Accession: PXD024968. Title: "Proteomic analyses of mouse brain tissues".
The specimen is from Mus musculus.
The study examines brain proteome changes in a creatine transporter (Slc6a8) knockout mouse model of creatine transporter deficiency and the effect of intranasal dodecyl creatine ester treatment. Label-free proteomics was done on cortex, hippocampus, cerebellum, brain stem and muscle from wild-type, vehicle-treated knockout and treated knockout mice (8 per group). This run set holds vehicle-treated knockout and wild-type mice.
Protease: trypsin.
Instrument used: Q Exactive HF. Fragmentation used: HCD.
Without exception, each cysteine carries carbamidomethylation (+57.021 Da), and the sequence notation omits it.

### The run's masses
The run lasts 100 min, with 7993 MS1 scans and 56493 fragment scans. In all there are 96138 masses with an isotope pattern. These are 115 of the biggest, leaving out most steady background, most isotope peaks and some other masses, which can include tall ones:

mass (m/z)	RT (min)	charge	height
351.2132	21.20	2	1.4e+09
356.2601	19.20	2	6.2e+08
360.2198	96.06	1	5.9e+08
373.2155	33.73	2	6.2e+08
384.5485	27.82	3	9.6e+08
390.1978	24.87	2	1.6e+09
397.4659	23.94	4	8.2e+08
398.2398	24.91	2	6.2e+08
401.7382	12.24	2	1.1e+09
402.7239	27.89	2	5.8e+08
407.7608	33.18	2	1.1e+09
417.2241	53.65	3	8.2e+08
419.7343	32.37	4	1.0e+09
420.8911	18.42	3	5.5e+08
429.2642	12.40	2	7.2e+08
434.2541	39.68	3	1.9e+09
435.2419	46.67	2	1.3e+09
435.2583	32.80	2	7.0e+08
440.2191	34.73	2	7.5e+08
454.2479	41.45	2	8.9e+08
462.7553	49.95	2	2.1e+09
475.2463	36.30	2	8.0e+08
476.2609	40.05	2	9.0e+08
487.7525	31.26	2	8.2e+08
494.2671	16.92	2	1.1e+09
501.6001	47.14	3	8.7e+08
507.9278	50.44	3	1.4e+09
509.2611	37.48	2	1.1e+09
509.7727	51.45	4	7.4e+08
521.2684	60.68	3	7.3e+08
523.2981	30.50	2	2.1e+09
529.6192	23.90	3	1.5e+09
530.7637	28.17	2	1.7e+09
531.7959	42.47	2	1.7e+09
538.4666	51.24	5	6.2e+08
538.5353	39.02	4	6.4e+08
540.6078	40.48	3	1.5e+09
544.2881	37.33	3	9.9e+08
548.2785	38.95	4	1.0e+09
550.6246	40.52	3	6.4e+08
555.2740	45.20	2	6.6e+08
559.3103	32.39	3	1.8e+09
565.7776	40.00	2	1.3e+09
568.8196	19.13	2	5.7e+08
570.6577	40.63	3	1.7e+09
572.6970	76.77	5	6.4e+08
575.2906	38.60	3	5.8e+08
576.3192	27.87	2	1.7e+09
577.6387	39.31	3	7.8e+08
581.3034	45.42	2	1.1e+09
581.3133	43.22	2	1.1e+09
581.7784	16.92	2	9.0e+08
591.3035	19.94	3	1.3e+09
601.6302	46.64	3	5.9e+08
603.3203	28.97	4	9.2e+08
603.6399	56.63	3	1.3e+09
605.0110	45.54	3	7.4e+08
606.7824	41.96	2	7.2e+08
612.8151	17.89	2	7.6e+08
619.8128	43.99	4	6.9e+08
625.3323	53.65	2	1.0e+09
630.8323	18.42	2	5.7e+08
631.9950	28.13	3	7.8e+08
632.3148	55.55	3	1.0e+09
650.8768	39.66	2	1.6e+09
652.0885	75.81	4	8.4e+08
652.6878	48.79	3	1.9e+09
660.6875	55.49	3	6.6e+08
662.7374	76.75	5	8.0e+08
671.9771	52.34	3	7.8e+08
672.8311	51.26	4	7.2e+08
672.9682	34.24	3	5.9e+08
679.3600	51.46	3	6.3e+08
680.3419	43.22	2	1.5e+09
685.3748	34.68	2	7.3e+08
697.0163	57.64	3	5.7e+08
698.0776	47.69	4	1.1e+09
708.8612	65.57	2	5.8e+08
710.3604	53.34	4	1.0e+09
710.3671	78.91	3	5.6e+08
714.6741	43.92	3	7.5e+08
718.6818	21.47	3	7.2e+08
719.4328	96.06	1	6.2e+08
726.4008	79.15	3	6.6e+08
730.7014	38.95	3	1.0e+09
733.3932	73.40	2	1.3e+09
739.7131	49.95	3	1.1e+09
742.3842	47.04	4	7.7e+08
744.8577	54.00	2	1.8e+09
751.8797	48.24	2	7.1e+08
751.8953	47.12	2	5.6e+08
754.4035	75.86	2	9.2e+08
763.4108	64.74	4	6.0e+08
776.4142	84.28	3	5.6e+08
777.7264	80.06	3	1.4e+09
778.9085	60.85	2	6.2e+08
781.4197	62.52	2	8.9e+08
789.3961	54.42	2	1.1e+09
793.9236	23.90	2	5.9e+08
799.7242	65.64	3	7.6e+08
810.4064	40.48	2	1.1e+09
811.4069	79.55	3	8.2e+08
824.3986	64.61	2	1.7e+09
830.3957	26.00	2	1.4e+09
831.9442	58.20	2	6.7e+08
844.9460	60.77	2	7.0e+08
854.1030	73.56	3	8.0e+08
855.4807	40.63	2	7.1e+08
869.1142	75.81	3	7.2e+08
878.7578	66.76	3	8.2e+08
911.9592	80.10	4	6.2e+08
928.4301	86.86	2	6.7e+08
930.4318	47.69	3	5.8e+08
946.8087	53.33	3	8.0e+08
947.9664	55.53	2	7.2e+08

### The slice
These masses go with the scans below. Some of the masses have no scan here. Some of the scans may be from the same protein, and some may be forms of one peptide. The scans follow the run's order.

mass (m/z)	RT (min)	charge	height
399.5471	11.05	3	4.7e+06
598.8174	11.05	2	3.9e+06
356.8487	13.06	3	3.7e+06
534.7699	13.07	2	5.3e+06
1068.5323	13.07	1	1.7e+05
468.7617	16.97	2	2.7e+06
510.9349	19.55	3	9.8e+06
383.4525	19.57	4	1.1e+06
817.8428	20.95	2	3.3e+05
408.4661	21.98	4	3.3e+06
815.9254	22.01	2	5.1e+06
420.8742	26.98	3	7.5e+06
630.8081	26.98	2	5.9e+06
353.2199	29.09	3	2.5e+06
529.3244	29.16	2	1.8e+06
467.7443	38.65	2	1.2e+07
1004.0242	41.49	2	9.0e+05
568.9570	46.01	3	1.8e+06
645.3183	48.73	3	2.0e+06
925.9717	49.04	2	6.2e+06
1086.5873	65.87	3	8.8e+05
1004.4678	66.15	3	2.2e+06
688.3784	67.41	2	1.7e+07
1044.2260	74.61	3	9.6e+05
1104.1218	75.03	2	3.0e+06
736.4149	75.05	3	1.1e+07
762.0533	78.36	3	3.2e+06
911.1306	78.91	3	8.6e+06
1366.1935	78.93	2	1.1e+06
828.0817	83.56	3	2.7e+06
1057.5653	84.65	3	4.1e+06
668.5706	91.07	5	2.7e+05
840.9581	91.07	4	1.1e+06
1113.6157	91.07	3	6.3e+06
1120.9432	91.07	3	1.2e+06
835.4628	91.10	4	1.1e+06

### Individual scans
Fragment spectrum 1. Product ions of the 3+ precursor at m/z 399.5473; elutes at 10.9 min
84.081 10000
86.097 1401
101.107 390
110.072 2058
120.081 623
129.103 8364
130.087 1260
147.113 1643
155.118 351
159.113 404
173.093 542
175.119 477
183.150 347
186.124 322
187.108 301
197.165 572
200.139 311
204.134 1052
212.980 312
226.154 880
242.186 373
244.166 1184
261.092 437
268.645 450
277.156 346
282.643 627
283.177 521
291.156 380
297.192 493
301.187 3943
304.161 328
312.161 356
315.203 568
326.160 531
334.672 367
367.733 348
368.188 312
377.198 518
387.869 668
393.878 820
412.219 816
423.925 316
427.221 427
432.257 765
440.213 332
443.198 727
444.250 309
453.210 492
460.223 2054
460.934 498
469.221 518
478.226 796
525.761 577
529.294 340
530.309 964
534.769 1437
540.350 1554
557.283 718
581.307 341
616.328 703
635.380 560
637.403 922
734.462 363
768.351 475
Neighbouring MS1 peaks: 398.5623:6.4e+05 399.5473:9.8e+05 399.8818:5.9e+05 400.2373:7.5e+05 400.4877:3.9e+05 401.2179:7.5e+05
Peaks accounted for: 84.081 K-NH3 immonium | 129.103 y1-H2O | 301.187 y3 | 110.072 H immonium | 147.113 y1 | 534.769 y10^2 | 86.097 L/I immonium | 130.087 y1-NH3 | 204.134 y2 | 412.219 y4-H2O | 478.226 y9^2 | 616.328 y6 | 282.643 b5-NH3^2 | 525.761 b10^2 | 326.160 b6-NH3^2 | 283.177 y3-H2O | 377.198 y7^2 | 469.221 y9-H2O^2 | 453.210 LSDH internal | 427.221 b4-NH3 | 101.107 a1 | 291.156 b5^2 | 242.186 b2 | 334.672 b6^2 | 581.307 b5 | 529.294 y5 | 440.213 b8-NH3^2 | 186.124 y2-H2O | 368.188 y7-H2O^2 | 444.250 b4 | 187.108 y2-NH3
Peptide candidates:
#1 KLSDHSVEPGK, 99%

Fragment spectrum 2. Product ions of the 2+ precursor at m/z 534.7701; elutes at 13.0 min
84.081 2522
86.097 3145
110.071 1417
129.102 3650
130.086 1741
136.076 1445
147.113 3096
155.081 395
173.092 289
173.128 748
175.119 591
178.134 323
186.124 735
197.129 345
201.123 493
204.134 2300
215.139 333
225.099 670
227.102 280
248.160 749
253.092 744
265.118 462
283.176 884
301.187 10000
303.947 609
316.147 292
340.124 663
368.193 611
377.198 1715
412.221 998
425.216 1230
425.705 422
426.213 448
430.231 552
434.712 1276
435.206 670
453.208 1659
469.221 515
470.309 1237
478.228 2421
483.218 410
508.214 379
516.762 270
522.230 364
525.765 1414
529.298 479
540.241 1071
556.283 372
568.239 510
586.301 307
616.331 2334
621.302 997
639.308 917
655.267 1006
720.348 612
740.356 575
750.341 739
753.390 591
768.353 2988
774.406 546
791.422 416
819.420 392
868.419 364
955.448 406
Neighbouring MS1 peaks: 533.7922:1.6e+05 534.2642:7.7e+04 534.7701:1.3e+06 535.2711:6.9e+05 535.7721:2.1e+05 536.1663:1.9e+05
Relative to scan 1, this peptide measures about 128.09 Da lighter. The peaks in common include scan 1's y1, y2, y3, y5, y6, y7^2 and y9^2. Moved by the same mass: that scan's b4 to 316.147 (b3 here), b5 to 453.208 (b4 here).
Peaks accounted for: 301.187 y3 | 129.102 y1-H2O | 86.097 L/I immonium | 147.113 y1 | 768.353 b7 | 84.081 K-NH3 immonium | 478.228 y9^2 | 616.331 y6 | 204.134 y2 | 130.086 y1-NH3 | 377.198 y7^2 | 453.208 b4 | 110.071 H immonium | 525.765 prec-H2O^2 | 434.712 y8^2 | 425.216 a4 | 540.241 b5 | 412.221 y4-H2O | 621.302 b6-H2O | 639.308 b6 | 283.176 y3-H2O | 173.128 a2 | 253.092 DH internal | 750.341 b7-H2O | 186.124 y2-H2O | 225.099 HS internal | 340.124 SDH internal | 368.193 y7-H2O^2 | 753.390 y7 | 740.356 a7 | 430.231 y4 | 469.221 y9-H2O^2 | 201.123 b2 | 529.298 y5 | 425.705 y8-H2O^2 | 955.448 y9 | 155.081 PG internal | 868.419 y8 | 522.230 b5-H2O | 316.147 b3 | 227.102 EP internal
Peptide candidates:
#1 LSDHSVEPGK, 99%

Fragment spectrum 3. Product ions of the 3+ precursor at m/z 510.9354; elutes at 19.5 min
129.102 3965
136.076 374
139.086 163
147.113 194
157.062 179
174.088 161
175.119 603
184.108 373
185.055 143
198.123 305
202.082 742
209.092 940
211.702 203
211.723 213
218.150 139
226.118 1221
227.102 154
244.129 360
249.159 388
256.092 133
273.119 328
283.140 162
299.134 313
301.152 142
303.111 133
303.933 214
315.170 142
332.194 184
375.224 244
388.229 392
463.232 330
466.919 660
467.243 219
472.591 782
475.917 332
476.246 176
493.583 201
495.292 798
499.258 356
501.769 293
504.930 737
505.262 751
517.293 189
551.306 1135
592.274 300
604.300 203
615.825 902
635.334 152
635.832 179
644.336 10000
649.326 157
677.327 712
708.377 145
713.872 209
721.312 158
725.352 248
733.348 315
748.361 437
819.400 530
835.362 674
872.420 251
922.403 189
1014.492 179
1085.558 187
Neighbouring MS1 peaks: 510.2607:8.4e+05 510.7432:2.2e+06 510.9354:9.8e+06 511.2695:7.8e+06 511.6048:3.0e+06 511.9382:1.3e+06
Peaks accounted for: 644.336 y11^2 | 226.118 b2-H2O | 551.306 y9^2 | 615.825 y10^2 | 472.591 y12^3 | 505.262 prec-NH3^3 | 504.930 prec-H2O^3 | 175.119 y1 | 388.229 y3 | 244.129 b2 | 499.258 y4-H2O | 733.348 y6 | 501.769 y8^2 | 872.420 y7-NH3 | 604.300 y5 | 635.832 y11-NH3^2 | 283.140 b3-H2O | 227.102 b2-NH3 | 635.334 y11-H2O^2 | 708.377 y12^2 | 301.152 b3
Peptide candidates:
#1 DKGEVIRESENVR, 99%
Looks chimeric with: KVLGNPSNEEMNAK (3+, m/z 510.92): 147.113 y1 | 218.150 y2 | 332.194 y3 | 463.232 y4 | 592.274 y5 | 835.362 y7

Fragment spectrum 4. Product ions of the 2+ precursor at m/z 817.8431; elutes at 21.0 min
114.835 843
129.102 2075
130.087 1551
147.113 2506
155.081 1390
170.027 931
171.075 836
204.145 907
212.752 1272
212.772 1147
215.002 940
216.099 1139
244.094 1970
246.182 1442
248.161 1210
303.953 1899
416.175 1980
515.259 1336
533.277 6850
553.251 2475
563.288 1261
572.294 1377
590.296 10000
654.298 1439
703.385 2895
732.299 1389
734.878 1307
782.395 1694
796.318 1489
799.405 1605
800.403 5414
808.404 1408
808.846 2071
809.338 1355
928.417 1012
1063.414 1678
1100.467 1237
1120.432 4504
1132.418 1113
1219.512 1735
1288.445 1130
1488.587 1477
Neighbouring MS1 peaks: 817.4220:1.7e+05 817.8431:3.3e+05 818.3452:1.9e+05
Peaks accounted for: 1120.432 y10 | 147.113 y1 | 129.102 y1-H2O | 808.846 prec-H2O^2 | 416.175 b4 | 1219.512 y11 | 1063.414 y9 | 130.087 y1-NH3 | 796.318 b8 | 1488.587 b14 | 246.182 y2 | 155.081 b2-H2O | 809.338 prec-NH3^2 | 1288.445 b12
Peptide candidates:
#1 ATNEVGSDTCACTVK, carrying a sodium ion in place of a proton (+21.982 Da) at an undetermined site, 90%

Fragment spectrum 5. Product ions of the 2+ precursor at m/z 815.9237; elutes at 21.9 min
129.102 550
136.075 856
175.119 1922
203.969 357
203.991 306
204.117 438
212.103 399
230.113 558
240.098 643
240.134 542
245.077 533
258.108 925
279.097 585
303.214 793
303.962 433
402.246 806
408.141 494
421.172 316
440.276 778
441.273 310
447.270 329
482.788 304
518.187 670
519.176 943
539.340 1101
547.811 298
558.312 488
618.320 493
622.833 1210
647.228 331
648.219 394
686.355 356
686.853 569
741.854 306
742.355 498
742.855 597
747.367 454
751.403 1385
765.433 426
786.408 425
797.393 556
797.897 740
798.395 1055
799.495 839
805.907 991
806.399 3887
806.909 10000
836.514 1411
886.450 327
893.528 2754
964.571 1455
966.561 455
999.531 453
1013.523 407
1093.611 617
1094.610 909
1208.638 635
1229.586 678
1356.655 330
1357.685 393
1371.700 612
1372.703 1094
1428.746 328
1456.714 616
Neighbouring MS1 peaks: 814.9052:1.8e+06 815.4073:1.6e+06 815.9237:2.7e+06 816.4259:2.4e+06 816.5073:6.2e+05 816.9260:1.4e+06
Peaks accounted for: 175.119 y1 | 751.403 y12^2 | 622.833 y10^2 | 402.246 y3 | 240.134 b2-H2O | 618.320 y5 | 558.312 y9^2 | 747.367 y6 | 1013.523 b8
Peptide candidates:
#1 EKEEVIRESENIR, 99%
Looks chimeric with: QEYDEAGPSIVHRK (2+, m/z 814.90): 258.108 b2 | 303.214 y2 | 421.172 b3 | 440.276 y3 | 539.340 y4 | 836.514 y7 | 893.528 y8 | 964.571 y9 | 1093.611 y10 | 1208.638 y11 | 1371.700 y12

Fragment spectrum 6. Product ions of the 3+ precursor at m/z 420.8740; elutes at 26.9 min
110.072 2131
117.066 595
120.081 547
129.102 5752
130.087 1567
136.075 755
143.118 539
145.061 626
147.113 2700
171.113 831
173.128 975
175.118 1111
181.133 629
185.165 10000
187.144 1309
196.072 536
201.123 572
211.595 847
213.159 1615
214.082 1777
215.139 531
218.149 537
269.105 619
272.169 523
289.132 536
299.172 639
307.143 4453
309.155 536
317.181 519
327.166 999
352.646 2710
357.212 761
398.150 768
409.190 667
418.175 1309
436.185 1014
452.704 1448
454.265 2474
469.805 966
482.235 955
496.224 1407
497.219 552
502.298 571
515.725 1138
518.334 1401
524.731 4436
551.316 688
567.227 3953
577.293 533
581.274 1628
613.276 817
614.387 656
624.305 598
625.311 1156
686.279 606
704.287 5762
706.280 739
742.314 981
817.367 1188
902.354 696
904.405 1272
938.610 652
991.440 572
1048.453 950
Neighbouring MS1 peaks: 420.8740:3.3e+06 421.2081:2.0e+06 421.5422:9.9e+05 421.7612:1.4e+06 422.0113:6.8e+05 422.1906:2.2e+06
Peaks accounted for: 185.165 a2 | 704.287 y5 | 129.102 y1-H2O | 307.143 y2 | 524.731 y9^2 | 567.227 y4 | 352.646 y5^2 | 147.113 y1 | 110.072 H immonium | 581.274 y10^2 | 213.159 b2 | 130.087 y1-NH3 | 452.704 y7^2 | 496.224 y8^2 | 418.175 y3-H2O | 904.405 y7 | 817.367 y6 | 515.725 y9-H2O^2 | 436.185 y3 | 173.128 SI-CO internal | 1048.453 y9 | 171.113 LG internal | 398.150 HME internal | 357.212 b4 | 409.190 y6^2 | 145.061 GS internal | 269.105 HM internal | 686.279 y5-H2O | 117.066 GS-CO internal | 201.123 SI internal | 991.440 y8 | 143.118 LG-CO internal | 289.132 y2-H2O
Peptide candidates:
#1 VLGSSIHMECK, 99%

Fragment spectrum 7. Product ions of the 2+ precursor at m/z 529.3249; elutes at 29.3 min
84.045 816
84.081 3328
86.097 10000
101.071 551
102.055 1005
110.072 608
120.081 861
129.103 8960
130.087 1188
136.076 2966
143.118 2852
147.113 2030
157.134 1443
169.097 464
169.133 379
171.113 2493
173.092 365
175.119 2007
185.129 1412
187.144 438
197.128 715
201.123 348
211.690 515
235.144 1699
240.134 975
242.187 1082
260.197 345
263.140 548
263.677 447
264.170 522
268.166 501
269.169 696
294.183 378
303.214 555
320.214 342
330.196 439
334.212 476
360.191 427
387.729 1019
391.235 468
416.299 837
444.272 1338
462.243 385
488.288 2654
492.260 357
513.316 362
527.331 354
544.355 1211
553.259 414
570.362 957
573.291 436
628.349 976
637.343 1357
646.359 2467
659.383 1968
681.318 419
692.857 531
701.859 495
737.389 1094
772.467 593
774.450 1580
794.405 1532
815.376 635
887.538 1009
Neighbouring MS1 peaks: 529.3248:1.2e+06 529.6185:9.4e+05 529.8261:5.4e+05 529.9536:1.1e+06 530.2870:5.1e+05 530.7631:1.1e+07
Peaks accounted for: 86.097 L/I immonium | 129.103 y1-H2O | 84.081 K-NH3 immonium | 143.118 a2 | 488.288 y4 | 171.113 b2 | 646.359 y6 | 147.113 y1 | 774.450 y7 | 444.272 y8^2 | 130.087 y1-NH3 | 242.187 LK internal | 387.729 y7^2 | 887.538 y8 | 628.349 y6-H2O | 570.362 b6 | 120.081 F immonium | 334.212 b7^2 | 391.235 y3 | 294.183 y2
Peptide candidates:
#1 AVLKGTPPFK, 99%

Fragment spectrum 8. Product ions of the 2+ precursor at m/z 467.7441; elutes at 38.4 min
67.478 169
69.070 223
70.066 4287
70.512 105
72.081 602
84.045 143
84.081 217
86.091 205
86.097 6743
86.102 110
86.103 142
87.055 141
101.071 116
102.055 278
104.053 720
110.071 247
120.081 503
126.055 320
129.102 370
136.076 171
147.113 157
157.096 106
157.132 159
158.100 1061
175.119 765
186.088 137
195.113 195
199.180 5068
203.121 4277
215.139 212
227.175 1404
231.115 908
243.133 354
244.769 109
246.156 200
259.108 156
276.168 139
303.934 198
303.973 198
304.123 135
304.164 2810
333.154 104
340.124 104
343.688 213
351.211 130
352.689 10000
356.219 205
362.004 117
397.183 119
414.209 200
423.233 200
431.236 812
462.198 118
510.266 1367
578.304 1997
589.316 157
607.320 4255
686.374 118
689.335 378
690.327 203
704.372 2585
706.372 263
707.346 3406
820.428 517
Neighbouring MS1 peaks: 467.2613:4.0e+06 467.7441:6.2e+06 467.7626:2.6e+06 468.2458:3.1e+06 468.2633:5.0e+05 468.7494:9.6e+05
Peaks accounted for: 352.689 y6^2 | 70.066 P immonium | 203.121 a2 | 607.320 y5 | 304.164 y5^2 | 704.372 y6 | 510.266 y4 | 231.115 b2 | 175.119 y1 | 104.053 M immonium | 72.081 V immonium | 120.081 F immonium | 343.688 y6-H2O^2 | 423.233 y3 | 195.113 PP internal | 276.168 y2
Peptide candidates:
#1 MVPPSFTR, 99%
Looks chimeric with: IIEFGQAR (2+, m/z 467.26): 227.175 b2 | 246.156 y2 | 356.219 b3 | 431.236 y4 | 578.304 y5 | 707.346 y6 | 820.428 y7

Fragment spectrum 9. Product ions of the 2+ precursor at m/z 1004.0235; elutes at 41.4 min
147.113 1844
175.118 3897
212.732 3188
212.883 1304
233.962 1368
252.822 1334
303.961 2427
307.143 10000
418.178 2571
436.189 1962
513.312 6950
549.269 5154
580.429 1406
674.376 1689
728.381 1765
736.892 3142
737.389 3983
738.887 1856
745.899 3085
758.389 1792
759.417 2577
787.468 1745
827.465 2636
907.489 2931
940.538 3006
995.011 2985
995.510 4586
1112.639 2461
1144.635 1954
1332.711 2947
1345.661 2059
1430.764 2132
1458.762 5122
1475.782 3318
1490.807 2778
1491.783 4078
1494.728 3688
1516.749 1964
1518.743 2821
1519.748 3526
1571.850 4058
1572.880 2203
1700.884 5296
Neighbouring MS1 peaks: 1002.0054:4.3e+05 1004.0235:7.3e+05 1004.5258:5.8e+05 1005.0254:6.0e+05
Peaks accounted for: 307.143 y2 | 513.312 b4 | 1700.884 b16 | 549.269 y4 | 1458.762 b14 | 995.510 prec-NH3^2 | 1571.850 b15 | 1494.728 y14 | 995.011 prec-H2O^2 | 827.465 b8 | 418.178 y3-H2O | 436.189 y3 | 147.113 y1
Peptide candidates:
#1 RLKDTGGVLGTSCILECK, 90%

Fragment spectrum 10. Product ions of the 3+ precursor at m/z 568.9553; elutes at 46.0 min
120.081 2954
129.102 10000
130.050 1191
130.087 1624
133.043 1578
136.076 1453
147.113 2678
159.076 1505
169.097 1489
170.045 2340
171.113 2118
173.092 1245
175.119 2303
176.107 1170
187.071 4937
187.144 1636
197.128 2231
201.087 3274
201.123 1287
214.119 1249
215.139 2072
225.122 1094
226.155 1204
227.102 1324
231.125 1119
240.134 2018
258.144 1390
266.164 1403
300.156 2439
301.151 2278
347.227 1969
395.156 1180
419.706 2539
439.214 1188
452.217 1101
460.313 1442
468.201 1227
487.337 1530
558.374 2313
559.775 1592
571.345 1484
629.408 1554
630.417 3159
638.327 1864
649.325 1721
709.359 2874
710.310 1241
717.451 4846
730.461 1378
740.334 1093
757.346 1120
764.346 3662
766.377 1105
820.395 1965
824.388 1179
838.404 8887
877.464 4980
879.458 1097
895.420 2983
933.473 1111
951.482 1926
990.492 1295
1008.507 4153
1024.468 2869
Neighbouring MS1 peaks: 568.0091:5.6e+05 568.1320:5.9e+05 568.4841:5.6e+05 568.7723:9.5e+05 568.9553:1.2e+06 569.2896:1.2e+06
Peaks accounted for: 129.102 y1-H2O | 717.451 y7 | 630.417 y6 | 147.113 y1 | 301.151 b3 | 347.227 y3 | 130.087 y1-NH3 | 133.043 C(cam) immonium | 169.097 b2-H2O | 460.313 y4 | 757.346 b8
Peptide candidates:
#1 VSNVAGDNACSGILTVK, 99%

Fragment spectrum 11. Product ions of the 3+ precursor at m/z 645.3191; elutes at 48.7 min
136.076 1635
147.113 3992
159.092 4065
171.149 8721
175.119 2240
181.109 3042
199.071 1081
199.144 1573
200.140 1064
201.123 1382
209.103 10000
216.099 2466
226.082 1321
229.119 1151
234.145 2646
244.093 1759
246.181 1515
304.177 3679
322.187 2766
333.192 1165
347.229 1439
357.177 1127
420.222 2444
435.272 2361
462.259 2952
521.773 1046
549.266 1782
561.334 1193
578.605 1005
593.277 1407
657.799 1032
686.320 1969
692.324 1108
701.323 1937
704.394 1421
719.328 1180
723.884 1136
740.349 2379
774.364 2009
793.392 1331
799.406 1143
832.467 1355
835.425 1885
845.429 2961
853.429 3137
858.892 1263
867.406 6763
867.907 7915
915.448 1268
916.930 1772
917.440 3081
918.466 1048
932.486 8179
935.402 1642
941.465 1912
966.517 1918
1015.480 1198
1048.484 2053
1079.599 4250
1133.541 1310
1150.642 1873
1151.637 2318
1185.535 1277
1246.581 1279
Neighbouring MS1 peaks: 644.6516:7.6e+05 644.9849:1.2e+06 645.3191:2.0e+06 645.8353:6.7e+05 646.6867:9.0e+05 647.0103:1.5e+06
Peaks accounted for: 171.149 a2 | 867.907 y13^2 iso1 | 867.406 y13^2 | 159.092 W immonium | 147.113 y1 | 420.222 y3 | 774.364 y12^2 | 686.320 y5 | 549.266 y4 | 916.930 y14^2 | 199.144 b2 | 1133.541 b9 | 858.892 y13-NH3^2 | 1015.480 y8 | 333.192 y2 | 799.406 y6 | 692.324 y11-NH3^2 | 578.605 y13^3
Peptide candidates:
#1 VVWFRNDSELHESWK isolated at M+2, 99%

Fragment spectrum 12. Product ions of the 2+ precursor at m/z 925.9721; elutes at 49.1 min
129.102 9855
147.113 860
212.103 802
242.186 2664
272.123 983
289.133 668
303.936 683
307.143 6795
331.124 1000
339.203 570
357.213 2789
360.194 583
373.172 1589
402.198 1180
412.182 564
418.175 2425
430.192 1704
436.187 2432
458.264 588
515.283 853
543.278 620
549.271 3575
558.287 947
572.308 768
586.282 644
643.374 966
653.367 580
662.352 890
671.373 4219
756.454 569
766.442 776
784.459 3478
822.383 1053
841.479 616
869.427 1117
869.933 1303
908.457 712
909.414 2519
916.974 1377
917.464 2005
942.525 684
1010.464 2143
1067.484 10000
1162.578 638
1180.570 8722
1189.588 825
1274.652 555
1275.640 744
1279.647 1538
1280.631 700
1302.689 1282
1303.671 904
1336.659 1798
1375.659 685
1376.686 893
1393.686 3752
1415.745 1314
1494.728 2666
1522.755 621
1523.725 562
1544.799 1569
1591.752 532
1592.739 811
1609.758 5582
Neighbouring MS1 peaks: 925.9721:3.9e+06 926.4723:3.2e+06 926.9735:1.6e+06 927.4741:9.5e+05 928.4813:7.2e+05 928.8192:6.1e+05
Relative to scan 9, the neutral mass is about 156.10 Da lighter. The peaks in common include that scan's y1, y2, y3, y4 and y14. Shifted by that mass: scan 9's b4 to 357.213 (b3 here), b8 to 671.373 (b7 here), b15 to 1415.745 (b14 here), b16 to 1544.799 (b15 here).
Peaks accounted for: 1067.484 y9 | 129.102 y1-H2O | 1180.570 y10 | 307.143 y2 | 1609.758 y15 | 671.373 b7 | 1393.686 y13 | 549.271 y4 | 784.459 b8 | 357.213 b3 | 1494.728 y14 | 242.186 b2 | 909.414 y7 | 436.187 y3 | 418.175 y3-H2O | 1010.464 y8 | 917.464 prec-NH3^2 | 1336.659 y12 | 1544.799 b15 | 1279.647 y11 | 916.974 prec-H2O^2 | 1415.745 b14 | 869.933 y16^2 iso1 | 402.198 KDTG internal | 869.427 y16^2 | 822.383 y6 | 331.124 DTGG internal | 643.374 a7 | 662.352 y5 | 147.113 y1 | 515.283 b5 | 1189.588 b12 | 1592.739 y15-NH3 | 766.442 b8-H2O | 572.308 b6 | 1375.659 y13-H2O | 942.525 b10 | 289.133 y2-H2O | 841.479 b9 | 458.264 b4 | 653.367 b7-H2O | 339.203 b3-H2O | 1591.752 y15-H2O
Peptide candidates:
#1 LKDTGGVLGTSCILECK, 99%

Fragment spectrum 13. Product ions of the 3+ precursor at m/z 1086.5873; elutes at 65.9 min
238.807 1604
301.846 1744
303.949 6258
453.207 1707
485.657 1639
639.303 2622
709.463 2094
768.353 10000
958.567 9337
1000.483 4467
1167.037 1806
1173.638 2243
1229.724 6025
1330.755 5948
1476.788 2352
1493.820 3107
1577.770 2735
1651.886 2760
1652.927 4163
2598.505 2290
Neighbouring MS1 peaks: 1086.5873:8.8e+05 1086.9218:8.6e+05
Peaks accounted for: 768.353 b7 | 958.567 y8 | 1229.724 y11 | 1330.755 y12 | 1493.820 y13 | 1651.886 y15 | 639.303 b6 | 1476.788 b14 | 453.207 b4
Peptide candidates:
#1 LSDHSVEPGKSIILEGTYTGTLPISVTWKK isolated at M+1, 90%

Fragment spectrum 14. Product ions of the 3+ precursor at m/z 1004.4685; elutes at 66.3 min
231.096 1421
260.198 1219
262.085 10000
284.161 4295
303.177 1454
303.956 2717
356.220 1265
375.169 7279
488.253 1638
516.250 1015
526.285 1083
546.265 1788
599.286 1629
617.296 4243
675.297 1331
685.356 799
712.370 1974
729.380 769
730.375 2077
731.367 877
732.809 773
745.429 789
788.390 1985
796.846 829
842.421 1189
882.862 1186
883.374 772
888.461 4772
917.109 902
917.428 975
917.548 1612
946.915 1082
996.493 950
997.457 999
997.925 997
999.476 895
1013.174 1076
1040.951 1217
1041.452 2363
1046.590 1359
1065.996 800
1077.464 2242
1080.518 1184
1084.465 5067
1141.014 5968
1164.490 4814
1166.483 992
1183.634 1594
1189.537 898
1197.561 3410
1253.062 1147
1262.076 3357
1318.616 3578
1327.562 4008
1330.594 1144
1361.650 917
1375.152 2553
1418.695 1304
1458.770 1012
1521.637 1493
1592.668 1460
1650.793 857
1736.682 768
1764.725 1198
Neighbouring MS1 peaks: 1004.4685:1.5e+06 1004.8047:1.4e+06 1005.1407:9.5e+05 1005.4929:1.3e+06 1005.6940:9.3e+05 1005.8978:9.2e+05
Peaks accounted for: 262.085 b2 | 375.169 b3 | 1141.014 y21^2 | 1084.465 y20^2 | 1164.490 y10 | 617.296 b5 | 1327.562 y11 | 1318.616 y24^2 | 1197.561 y22^2 | 1262.076 y23^2 | 1375.152 y25^2 | 1041.452 y19^2 iso1 | 1077.464 y9 | 730.375 b6 | 788.390 y7 | 712.370 b6-H2O | 546.265 y5 | 488.253 b4 | 599.286 b5-H2O | 1521.637 y13 | 1592.668 y14 | 303.177 y3 | 675.297 y6 | 1418.695 b13 | 356.220 ILE internal | 1040.951 y19^2 | 1764.725 y16 | 842.421 b16^2 | 882.862 y16^2 | 1253.062 y23-H2O^2 | 946.915 y17^2 | 516.250 CILE internal | 917.428 y8 | 917.109 y25^3 | 796.846 y14^2 | 732.809 y12^2
Peptide candidates:
#1 TCILEILSSTKGDAGHYSCEIENEAGR isolated at M+1, 99%

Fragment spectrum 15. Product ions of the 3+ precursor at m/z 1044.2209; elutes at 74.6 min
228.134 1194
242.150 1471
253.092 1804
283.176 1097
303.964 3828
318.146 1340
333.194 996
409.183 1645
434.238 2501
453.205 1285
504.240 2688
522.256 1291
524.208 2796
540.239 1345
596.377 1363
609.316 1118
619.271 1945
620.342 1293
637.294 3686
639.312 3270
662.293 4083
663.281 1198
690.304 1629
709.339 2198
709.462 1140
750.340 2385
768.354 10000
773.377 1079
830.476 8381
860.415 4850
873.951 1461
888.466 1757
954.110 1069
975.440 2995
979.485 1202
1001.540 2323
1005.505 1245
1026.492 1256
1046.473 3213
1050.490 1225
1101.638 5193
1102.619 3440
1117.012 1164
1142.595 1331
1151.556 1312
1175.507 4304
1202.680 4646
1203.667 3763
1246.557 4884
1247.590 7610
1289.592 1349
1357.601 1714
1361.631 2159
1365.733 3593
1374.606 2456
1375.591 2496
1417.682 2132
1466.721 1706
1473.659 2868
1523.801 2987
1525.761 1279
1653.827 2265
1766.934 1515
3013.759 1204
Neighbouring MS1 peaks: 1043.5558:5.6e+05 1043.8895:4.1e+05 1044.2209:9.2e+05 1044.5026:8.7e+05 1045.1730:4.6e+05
Peaks accounted for: 768.354 b7 | 830.476 y7 | 1101.638 y10 | 1202.680 y11 | 1365.733 y12 | 639.312 b6 | 1523.801 y14 | 434.238 y3 | 750.340 b7-H2O | 873.951 b17-NH3^2 | 596.377 PGKSII internal | 540.239 b5 | 620.342 y5 | 453.205 b4 | 1005.505 b19-H2O^2 | 283.176 PGK internal | 333.194 y2
Peptide candidates:
#1 LSDHSVEPGKSIILEGTYTGTLPISVTWK isolated at M+2, 90%

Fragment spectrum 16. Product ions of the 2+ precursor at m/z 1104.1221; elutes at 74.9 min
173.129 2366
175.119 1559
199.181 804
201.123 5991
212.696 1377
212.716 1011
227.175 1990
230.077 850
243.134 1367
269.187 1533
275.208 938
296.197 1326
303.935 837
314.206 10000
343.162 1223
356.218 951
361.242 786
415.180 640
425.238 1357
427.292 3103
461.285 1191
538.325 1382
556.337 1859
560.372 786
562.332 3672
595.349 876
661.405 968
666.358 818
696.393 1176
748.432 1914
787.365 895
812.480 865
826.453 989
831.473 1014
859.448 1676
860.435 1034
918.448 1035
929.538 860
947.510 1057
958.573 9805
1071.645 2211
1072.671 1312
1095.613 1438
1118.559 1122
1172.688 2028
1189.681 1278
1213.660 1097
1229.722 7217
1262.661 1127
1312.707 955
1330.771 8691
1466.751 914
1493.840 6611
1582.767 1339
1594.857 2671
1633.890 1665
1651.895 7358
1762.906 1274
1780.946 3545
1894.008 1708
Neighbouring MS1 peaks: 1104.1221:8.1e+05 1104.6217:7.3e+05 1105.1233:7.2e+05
Peaks accounted for: 314.206 b3 | 958.573 y8 | 1330.771 y12 | 1651.895 y15 | 1229.722 y11 | 1493.840 y13 | 201.123 b2 | 562.332 y4 | 1780.946 y16 | 427.292 b4 | 1594.857 y14 | 173.129 a2 | 1071.645 y9 | 1172.688 y10 | 227.175 II internal | 748.432 y6 | 556.337 b5 | 1894.008 y17 | 859.448 b8-H2O | 1633.890 y15-H2O | 1095.613 prec-NH3^2 | 538.325 b5-H2O | 243.134 LE internal | 296.197 b3-H2O | 1762.906 y16-H2O | 461.285 y3 | 696.393 b7-H2O | 1118.559 b11-H2O | 947.510 y17^2 | 826.453 y15^2 | 661.405 y5 | 356.218 ILE internal | 275.208 y2 | 595.349 b6-H2O | 199.181 II-CO internal
Peptide candidates:
#1 SIILEGTYTGTLPISVTWKK, 99%

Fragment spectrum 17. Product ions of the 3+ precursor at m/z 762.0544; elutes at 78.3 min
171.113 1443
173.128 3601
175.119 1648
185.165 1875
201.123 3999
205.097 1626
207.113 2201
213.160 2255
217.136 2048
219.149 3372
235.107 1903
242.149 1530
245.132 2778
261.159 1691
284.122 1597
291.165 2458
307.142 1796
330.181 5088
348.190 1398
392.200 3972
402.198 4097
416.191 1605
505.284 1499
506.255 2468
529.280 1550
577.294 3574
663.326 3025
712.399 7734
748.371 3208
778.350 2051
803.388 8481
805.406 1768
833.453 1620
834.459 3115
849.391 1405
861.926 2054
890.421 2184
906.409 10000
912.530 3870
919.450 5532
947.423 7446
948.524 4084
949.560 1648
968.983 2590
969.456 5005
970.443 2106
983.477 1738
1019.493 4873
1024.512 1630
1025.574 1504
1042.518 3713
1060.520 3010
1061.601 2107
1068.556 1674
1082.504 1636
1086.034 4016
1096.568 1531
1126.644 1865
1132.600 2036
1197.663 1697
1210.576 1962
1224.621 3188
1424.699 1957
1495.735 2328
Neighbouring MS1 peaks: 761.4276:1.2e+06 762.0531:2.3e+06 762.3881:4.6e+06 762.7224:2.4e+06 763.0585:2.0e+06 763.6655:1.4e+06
Peaks accounted for: -
Peptide candidates: unidentified

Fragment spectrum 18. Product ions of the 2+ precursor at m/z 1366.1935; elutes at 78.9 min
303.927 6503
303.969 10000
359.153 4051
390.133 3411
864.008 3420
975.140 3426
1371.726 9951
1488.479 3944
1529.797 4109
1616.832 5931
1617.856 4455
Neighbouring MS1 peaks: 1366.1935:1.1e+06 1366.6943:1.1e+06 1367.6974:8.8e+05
Peaks accounted for: 1371.726 y11 | 1616.832 y14 | 1529.797 y13 | 359.153 b4
Peptide candidates:
#1 GSDVILQCEISGTPPFEVVWVKDR, 60%

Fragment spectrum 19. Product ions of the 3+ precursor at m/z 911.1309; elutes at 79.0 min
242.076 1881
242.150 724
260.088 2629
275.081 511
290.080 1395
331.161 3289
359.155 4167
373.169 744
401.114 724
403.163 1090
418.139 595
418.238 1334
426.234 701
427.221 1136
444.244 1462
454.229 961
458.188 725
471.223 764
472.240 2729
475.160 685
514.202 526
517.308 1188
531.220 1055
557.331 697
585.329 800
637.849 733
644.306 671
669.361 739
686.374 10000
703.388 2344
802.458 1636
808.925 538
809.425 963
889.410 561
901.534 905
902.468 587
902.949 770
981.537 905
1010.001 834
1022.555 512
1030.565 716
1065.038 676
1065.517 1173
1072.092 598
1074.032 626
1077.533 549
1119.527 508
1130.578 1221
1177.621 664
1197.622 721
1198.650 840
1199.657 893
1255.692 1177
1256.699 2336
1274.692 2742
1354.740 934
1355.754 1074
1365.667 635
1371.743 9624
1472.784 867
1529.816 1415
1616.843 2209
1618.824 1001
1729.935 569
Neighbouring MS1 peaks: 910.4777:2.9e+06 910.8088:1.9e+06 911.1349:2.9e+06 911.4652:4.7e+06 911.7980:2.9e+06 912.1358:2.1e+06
Peaks accounted for: 686.374 y11^2 | 1371.743 y11 | 359.155 b4 | 331.161 a4 | 1274.692 y10 | 472.240 b5 | 260.088 b3 | 703.388 y5 | 1616.843 y14 | 242.076 b3-H2O | 802.458 y6 | 444.244 a5 | 1529.816 y13 | 290.080 CE internal | 418.238 y3 | 1130.578 y19^2 | 517.308 y4 | 1065.517 y18-NH3^2 | 403.163 CEI internal | 531.220 LQCE internal | 809.425 y14^2 iso1 | 454.229 b5-H2O | 901.534 y7 | 1472.784 y12 | 1010.001 y17^2 | 585.329 b6 | 471.223 PPFE internal | 669.361 PPFEVV internal | 637.849 y10^2 | 242.150 LQ internal | 1030.565 y8 | 557.331 a6 | 1065.038 y18-H2O^2 | 1177.621 y9 | 1074.032 y18^2 | 418.139 QCE internal | 1729.935 y15 | 808.925 y14^2
Peptide candidates:
#1 GSDVILQCEISGTPPFEVVWVKDR, 99%

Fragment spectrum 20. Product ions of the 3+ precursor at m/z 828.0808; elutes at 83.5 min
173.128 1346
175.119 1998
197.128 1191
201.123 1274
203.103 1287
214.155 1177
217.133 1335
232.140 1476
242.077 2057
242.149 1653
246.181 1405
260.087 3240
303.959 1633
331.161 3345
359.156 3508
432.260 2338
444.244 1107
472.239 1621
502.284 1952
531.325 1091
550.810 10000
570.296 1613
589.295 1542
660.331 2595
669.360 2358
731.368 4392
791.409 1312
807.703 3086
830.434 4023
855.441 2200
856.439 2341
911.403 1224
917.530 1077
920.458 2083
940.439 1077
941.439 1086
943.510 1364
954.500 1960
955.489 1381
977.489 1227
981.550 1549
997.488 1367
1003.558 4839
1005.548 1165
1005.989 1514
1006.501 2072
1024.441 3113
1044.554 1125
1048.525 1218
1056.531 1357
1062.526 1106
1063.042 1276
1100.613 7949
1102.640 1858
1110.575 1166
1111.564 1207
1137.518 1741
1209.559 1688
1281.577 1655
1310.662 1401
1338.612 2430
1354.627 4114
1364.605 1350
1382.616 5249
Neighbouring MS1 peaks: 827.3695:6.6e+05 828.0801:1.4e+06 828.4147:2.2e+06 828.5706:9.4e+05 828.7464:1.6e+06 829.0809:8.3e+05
Compared with scan 19, this peptide measures about 249.15 Da lighter. Recurring here: that scan's b3, b4 and b5. Moved by the same mass, divided by the ion's charge: that scan's y19^2 to 1005.989 (y17^2 here).
Peaks accounted for: 550.810 y9^2 | 1100.613 y9 | 1382.616 b13 | 1003.558 y8 | 1354.627 a13 | 359.156 b4 | 331.161 a4 | 260.087 b3 | 1024.441 b9 | 669.360 PPFEVV internal | 432.260 y3 | 242.077 b3-H2O | 502.284 y8^2 | 1137.518 b10 | 1281.577 b12 | 242.149 LQ internal | 472.239 b5 | 570.296 PPFEV internal | 1005.989 y17^2 | 246.181 y2 | 997.488 y17-NH3^2 | 1364.605 b13-H2O | 173.128 IS-CO internal | 201.123 IS internal | 214.155 LQ-CO internal | 444.244 a5 | 531.325 y4
Peptide candidates:
#1 GSDVILQCEISGTPPFEVVWVK, carrying a sodium ion in place of a proton (+21.982 Da) at an undetermined site, 90%

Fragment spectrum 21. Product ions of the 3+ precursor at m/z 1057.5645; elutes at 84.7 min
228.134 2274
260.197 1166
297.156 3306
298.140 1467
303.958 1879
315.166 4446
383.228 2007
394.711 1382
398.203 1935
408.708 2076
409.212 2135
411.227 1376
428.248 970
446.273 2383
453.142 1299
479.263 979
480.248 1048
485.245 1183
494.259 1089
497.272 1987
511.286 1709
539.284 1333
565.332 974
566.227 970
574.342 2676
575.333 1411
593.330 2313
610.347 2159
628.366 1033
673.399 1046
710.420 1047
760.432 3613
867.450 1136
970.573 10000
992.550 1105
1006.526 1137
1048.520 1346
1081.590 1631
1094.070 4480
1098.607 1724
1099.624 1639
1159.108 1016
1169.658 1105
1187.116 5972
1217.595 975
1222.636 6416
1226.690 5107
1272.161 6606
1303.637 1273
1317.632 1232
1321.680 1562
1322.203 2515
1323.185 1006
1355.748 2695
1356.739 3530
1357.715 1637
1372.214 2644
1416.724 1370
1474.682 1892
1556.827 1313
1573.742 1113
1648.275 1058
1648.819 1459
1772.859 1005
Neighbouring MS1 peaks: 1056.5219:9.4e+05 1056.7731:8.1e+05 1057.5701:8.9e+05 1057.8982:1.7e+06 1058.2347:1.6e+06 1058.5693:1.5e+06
Peaks accounted for: 970.573 y8 | 1272.161 y24^2 | 1222.636 y23^2 | 1187.116 y22^2 | 1226.690 y11 | 1094.070 y20^2 | 315.166 b3 | 760.432 y6 | 297.156 b3-H2O | 1355.748 y12 | 574.342 y4 | 1372.214 y26^2 | 446.273 y3 | 228.134 b2 | 610.347 b6-H2O | 511.286 b5-H2O | 1081.590 b11 | 1321.680 y25^2 | 298.140 b3-NH3 | 411.227 b4-NH3 | 1416.724 b14 | 1303.637 b13 | 260.197 y2 | 1169.658 y10 | 710.420 b7-NH3 | 673.399 y5 | 628.366 b6 | 428.248 b4
Peptide candidates:
#1 LNSLTVVAGEPAELQASIEGAQPISVQWLK and a sodium ion in place of a proton (+21.982 Da), position not fixed by the fragments, 90%

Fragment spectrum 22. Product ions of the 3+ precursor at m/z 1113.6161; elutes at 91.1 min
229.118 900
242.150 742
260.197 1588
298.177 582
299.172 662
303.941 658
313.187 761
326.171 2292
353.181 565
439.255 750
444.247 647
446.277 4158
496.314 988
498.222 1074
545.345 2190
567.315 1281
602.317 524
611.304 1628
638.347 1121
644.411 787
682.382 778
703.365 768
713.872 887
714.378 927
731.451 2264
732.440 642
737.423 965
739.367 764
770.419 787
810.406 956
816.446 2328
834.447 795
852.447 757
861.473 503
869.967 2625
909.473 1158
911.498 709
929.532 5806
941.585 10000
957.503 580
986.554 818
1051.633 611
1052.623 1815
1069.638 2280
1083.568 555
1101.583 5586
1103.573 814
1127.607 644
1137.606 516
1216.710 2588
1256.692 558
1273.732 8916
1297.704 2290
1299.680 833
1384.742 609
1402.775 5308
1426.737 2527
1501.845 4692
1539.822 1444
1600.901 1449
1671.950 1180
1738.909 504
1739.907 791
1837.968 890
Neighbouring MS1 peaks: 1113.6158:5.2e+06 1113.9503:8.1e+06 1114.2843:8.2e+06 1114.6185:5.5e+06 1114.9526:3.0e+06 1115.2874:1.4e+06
Peaks accounted for: 941.585 y8 | 1273.732 y11 | 929.532 b9 | 1101.583 b11 | 1402.775 y12 | 1501.845 y13 | 446.277 y3 | 869.967 b17^2 | 1216.710 y10 | 1426.737 b14 | 816.446 b8 | 326.171 PVE internal | 1297.704 b13 | 1069.638 y9 | 731.451 y6 | 545.345 y4 | 1052.623 y9-NH3 | 260.197 y2 | 1600.901 y14 | 1539.822 b15 | 567.315 PVELQ internal | 1671.950 y15 | 638.347 PVELQA internal | 496.314 PISVV internal | 714.378 b14^2 iso1 | 229.118 VE internal | 713.872 b14^2 | 986.554 b10 | 834.447 b16^2 | 1739.907 b17 iso1 | 644.411 y5 | 770.419 b15^2 | 703.365 b7 | 313.187 LQA internal | 439.255 PVEL internal | 242.150 LQ internal | 299.172 QAV internal | 444.247 b4 | 1051.633 y9-H2O | 298.177 PIS internal | 1083.568 b11-H2O | 602.317 b6 | 1738.909 b17
Peptide candidates:
#1 KLSDASTLIGDPVELQAVVEGFQPISVVWLK, 99%

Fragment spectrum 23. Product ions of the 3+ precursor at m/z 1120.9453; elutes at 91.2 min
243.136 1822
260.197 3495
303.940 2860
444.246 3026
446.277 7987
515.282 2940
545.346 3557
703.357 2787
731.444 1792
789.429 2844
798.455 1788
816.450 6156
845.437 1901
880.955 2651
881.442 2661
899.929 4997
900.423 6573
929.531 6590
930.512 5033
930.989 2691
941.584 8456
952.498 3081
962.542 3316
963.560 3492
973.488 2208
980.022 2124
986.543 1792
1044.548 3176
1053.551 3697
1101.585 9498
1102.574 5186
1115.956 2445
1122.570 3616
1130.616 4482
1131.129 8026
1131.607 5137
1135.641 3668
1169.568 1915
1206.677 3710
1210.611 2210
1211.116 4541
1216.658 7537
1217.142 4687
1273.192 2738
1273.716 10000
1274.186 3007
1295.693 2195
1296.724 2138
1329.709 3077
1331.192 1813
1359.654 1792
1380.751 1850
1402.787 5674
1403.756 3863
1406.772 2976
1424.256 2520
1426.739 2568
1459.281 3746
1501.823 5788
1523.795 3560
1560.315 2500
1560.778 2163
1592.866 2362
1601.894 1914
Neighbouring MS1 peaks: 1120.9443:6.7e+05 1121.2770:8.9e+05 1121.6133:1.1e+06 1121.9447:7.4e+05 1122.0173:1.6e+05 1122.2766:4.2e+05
Compared with scan 22, the neutral mass is about 21.99 Da heavier. Shared peaks include scan 22's y2, y3, y4, y6, y8, y11, y12 and y13. Shifted by that mass, divided by the ion's charge: that scan's b16^2 to 845.437, b17^2 to 880.955.
Peaks accounted for: 1273.716 y11 | 1101.585 b11 | 941.584 y8 | 446.277 y3 | 1216.658 y22^2 | 929.531 b9 | 816.450 b8 | 1501.823 y13 | 1402.787 y12 | 1211.116 b23^2 iso1 | 1130.616 y20^2 | 1459.281 y27^2 | 545.346 y4 | 260.197 y2 | 1044.548 b20^2 | 1329.709 y24^2 | 444.246 b4 | 515.282 b5 | 703.357 b7 | 1273.192 y23^2 | 880.955 b17^2 | 1560.315 y29^2 | 1210.611 b23^2 | 980.022 b19^2 | 845.437 b16^2 | 731.444 y6 | 986.543 b10
Peptide candidates:
#1 KLSDASTLIGDPVELQAVVEGFQPISVVWLK with a sodium ion in place of a proton (+21.982 Da); the site is not settled, 90%

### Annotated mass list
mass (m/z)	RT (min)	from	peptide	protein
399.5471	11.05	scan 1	KLSDHSVEPGK	Ttn
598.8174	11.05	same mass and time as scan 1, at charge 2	KLSDHSVEPGK	Ttn
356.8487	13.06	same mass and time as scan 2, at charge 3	LSDHSVEPGK	Ttn
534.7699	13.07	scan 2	LSDHSVEPGK	Ttn
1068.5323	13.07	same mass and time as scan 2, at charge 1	LSDHSVEPGK	Ttn
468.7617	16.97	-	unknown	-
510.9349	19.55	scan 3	DKGEVIRESENVR	Ttn
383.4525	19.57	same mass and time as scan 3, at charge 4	DKGEVIRESENVR	Ttn
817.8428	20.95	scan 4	ATNEVGSDTCACTVK + a sodium ion in place of a proton (+21.982 Da) (site open)	Ttn
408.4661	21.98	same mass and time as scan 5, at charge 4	EKEEVIRESENIR	Ttn
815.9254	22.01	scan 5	EKEEVIRESENIR	Ttn
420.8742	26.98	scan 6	VLGSSIHMECK	Ttn
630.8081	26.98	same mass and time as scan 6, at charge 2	VLGSSIHMECK	Ttn
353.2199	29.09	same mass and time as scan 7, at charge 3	AVLKGTPPFK	Ttn
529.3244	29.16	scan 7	AVLKGTPPFK	Ttn
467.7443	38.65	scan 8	MVPPSFTR	Ttn
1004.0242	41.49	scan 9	RLKDTGGVLGTSCILECK	Ttn
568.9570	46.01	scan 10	VSNVAGDNACSGILTVK	Ttn
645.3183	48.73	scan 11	VVWFRNDSELHESWK isolated at M+2	Ttn
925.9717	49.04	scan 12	LKDTGGVLGTSCILECK	Ttn
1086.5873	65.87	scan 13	LSDHSVEPGKSIILEGTYTGTLPISVTWKK isolated at M+1	Ttn
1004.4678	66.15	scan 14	TCILEILSSTKGDAGHYSCEIENEAGR isolated at M+1	Ttn
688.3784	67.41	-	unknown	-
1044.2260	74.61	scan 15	LSDHSVEPGKSIILEGTYTGTLPISVTWK isolated at M+2	Ttn
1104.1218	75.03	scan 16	SIILEGTYTGTLPISVTWKK	Ttn
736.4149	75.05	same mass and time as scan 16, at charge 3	SIILEGTYTGTLPISVTWKK	Ttn
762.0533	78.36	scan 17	unknown	-
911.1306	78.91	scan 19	GSDVILQCEISGTPPFEVVWVKDR	Ttn
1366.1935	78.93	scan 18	GSDVILQCEISGTPPFEVVWVKDR (uncertain)	Ttn, if the peptide is right
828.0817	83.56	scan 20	GSDVILQCEISGTPPFEVVWVK and a sodium ion in place of a proton (+21.982 Da), position not fixed by the fragments	Ttn
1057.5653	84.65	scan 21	LNSLTVVAGEPAELQASIEGAQPISVQWLK + a sodium ion in place of a proton (+21.982 Da) (site open)	Ttn
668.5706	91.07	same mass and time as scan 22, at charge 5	KLSDASTLIGDPVELQAVVEGFQPISVVWLK	Ttn
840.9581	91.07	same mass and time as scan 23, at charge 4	KLSDASTLIGDPVELQAVVEGFQPISVVWLK with a sodium ion in place of a proton (+21.982 Da) (unlocalised)	Ttn
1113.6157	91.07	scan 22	KLSDASTLIGDPVELQAVVEGFQPISVVWLK	Ttn
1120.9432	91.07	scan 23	KLSDASTLIGDPVELQAVVEGFQPISVVWLK plus a sodium ion in place of a proton (+21.982 Da), site not determined	Ttn
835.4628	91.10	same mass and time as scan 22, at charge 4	KLSDASTLIGDPVELQAVVEGFQPISVVWLK	Ttn

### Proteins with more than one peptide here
- Scans 1, 2, 3, 4, 5, 6, 7, 8, 9, 10, 11, 12, 13, 14, 15, 16, 19, 20, 21, 22 and 23: 20 peptides of Titin (Ttn, A2ASS6). These scans cover residues 6137-6147, 6199-6215, 6239-6248, 6504-6546, 6685-6710, 6879-6909, 6928-6954, 7284-7298, 7360-7383, 7420-7434 and 7444-7487 of its 35213 residues. Scan 18 may belong here too.